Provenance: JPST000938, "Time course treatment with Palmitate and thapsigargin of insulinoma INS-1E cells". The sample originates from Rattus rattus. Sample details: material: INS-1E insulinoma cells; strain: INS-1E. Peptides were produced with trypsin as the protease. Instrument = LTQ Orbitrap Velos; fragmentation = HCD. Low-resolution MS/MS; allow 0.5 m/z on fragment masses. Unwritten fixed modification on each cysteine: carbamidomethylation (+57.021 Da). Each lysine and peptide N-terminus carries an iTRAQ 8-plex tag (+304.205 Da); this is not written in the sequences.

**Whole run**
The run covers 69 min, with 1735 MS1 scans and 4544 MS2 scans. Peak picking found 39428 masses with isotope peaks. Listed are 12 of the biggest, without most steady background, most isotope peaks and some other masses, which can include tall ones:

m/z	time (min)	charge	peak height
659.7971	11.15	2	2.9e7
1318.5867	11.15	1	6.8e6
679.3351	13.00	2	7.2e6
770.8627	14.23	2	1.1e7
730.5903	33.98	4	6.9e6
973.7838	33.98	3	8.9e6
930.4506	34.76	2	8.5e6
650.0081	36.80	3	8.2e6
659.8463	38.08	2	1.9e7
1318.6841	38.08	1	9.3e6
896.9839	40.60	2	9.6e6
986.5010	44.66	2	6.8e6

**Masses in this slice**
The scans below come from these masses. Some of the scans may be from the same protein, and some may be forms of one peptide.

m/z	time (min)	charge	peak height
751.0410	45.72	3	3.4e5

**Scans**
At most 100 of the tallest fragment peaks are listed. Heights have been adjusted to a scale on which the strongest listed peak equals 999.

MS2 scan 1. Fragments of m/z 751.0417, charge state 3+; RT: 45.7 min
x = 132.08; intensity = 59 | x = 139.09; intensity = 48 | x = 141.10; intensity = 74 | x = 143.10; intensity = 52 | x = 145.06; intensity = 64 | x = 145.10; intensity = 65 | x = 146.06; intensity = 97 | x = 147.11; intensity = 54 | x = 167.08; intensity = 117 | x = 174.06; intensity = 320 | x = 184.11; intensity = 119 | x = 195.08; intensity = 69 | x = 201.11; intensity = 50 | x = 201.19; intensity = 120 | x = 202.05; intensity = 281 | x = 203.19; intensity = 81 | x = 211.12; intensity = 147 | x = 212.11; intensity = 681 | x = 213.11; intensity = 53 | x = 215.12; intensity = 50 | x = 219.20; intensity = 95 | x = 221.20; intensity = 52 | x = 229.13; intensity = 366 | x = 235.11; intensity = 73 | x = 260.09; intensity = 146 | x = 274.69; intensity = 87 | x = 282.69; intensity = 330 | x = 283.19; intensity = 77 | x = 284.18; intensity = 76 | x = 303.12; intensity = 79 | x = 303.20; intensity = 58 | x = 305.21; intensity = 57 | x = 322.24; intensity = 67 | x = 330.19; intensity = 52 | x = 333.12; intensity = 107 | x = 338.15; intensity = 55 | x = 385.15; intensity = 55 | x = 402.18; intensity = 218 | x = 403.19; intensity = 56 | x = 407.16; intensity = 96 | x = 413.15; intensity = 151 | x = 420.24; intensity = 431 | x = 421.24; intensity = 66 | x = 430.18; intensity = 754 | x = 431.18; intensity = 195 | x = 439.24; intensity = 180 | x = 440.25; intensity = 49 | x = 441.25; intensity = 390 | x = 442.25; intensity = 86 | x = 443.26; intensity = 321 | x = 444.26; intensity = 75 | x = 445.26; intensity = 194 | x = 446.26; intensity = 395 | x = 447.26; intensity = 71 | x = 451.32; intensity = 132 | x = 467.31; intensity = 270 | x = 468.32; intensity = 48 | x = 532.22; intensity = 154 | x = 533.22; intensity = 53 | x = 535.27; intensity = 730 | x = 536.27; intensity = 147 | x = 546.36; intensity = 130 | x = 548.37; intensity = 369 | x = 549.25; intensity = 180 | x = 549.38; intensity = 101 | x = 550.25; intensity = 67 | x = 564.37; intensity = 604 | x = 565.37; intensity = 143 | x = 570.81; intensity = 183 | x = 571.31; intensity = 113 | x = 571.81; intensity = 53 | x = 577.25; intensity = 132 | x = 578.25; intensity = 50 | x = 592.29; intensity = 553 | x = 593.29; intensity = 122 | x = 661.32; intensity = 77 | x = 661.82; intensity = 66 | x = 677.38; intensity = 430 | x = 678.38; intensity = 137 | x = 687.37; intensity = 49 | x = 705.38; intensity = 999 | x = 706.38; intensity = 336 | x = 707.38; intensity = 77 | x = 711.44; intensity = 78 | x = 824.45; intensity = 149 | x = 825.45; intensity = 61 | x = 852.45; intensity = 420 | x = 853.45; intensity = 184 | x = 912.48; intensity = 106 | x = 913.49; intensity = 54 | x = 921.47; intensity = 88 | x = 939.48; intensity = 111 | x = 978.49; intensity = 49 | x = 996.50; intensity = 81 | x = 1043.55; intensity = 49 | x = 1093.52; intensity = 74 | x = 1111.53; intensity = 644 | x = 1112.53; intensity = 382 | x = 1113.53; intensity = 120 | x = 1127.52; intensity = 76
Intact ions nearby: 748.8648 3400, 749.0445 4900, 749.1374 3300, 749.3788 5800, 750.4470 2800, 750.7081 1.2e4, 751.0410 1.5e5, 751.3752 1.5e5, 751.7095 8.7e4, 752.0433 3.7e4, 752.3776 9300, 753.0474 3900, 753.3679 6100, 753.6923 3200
Sequences that fit:
1. FPM[Dioxidation]ERWVAWM[Oxidation]NLYR (very weak)
2. FPMERW[Dioxidation]VAWM[Oxidation]NLYR (very weak)
3. FPM[Dioxidation]ERWVAW[Oxidation]MNLYR (very weak)
The peaks do not settle the modification site.
From: G-protein coupled receptor 4 (Gpr4, Q4KLH9, Rattus norvegicus), if the peptide is right
Peak labels (best match):
338.15,y2
451.32,y3
283.19,y4²⁺
535.27,y8²⁺
592.29,b6²⁺
677.38,b8²⁺

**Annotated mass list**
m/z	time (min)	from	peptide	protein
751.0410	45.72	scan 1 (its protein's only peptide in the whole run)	FPM[Dioxidation]ERWVAWM[Oxidation]NLYR (only a guess)	Gpr4, if the peptide is right (rests on one peptide)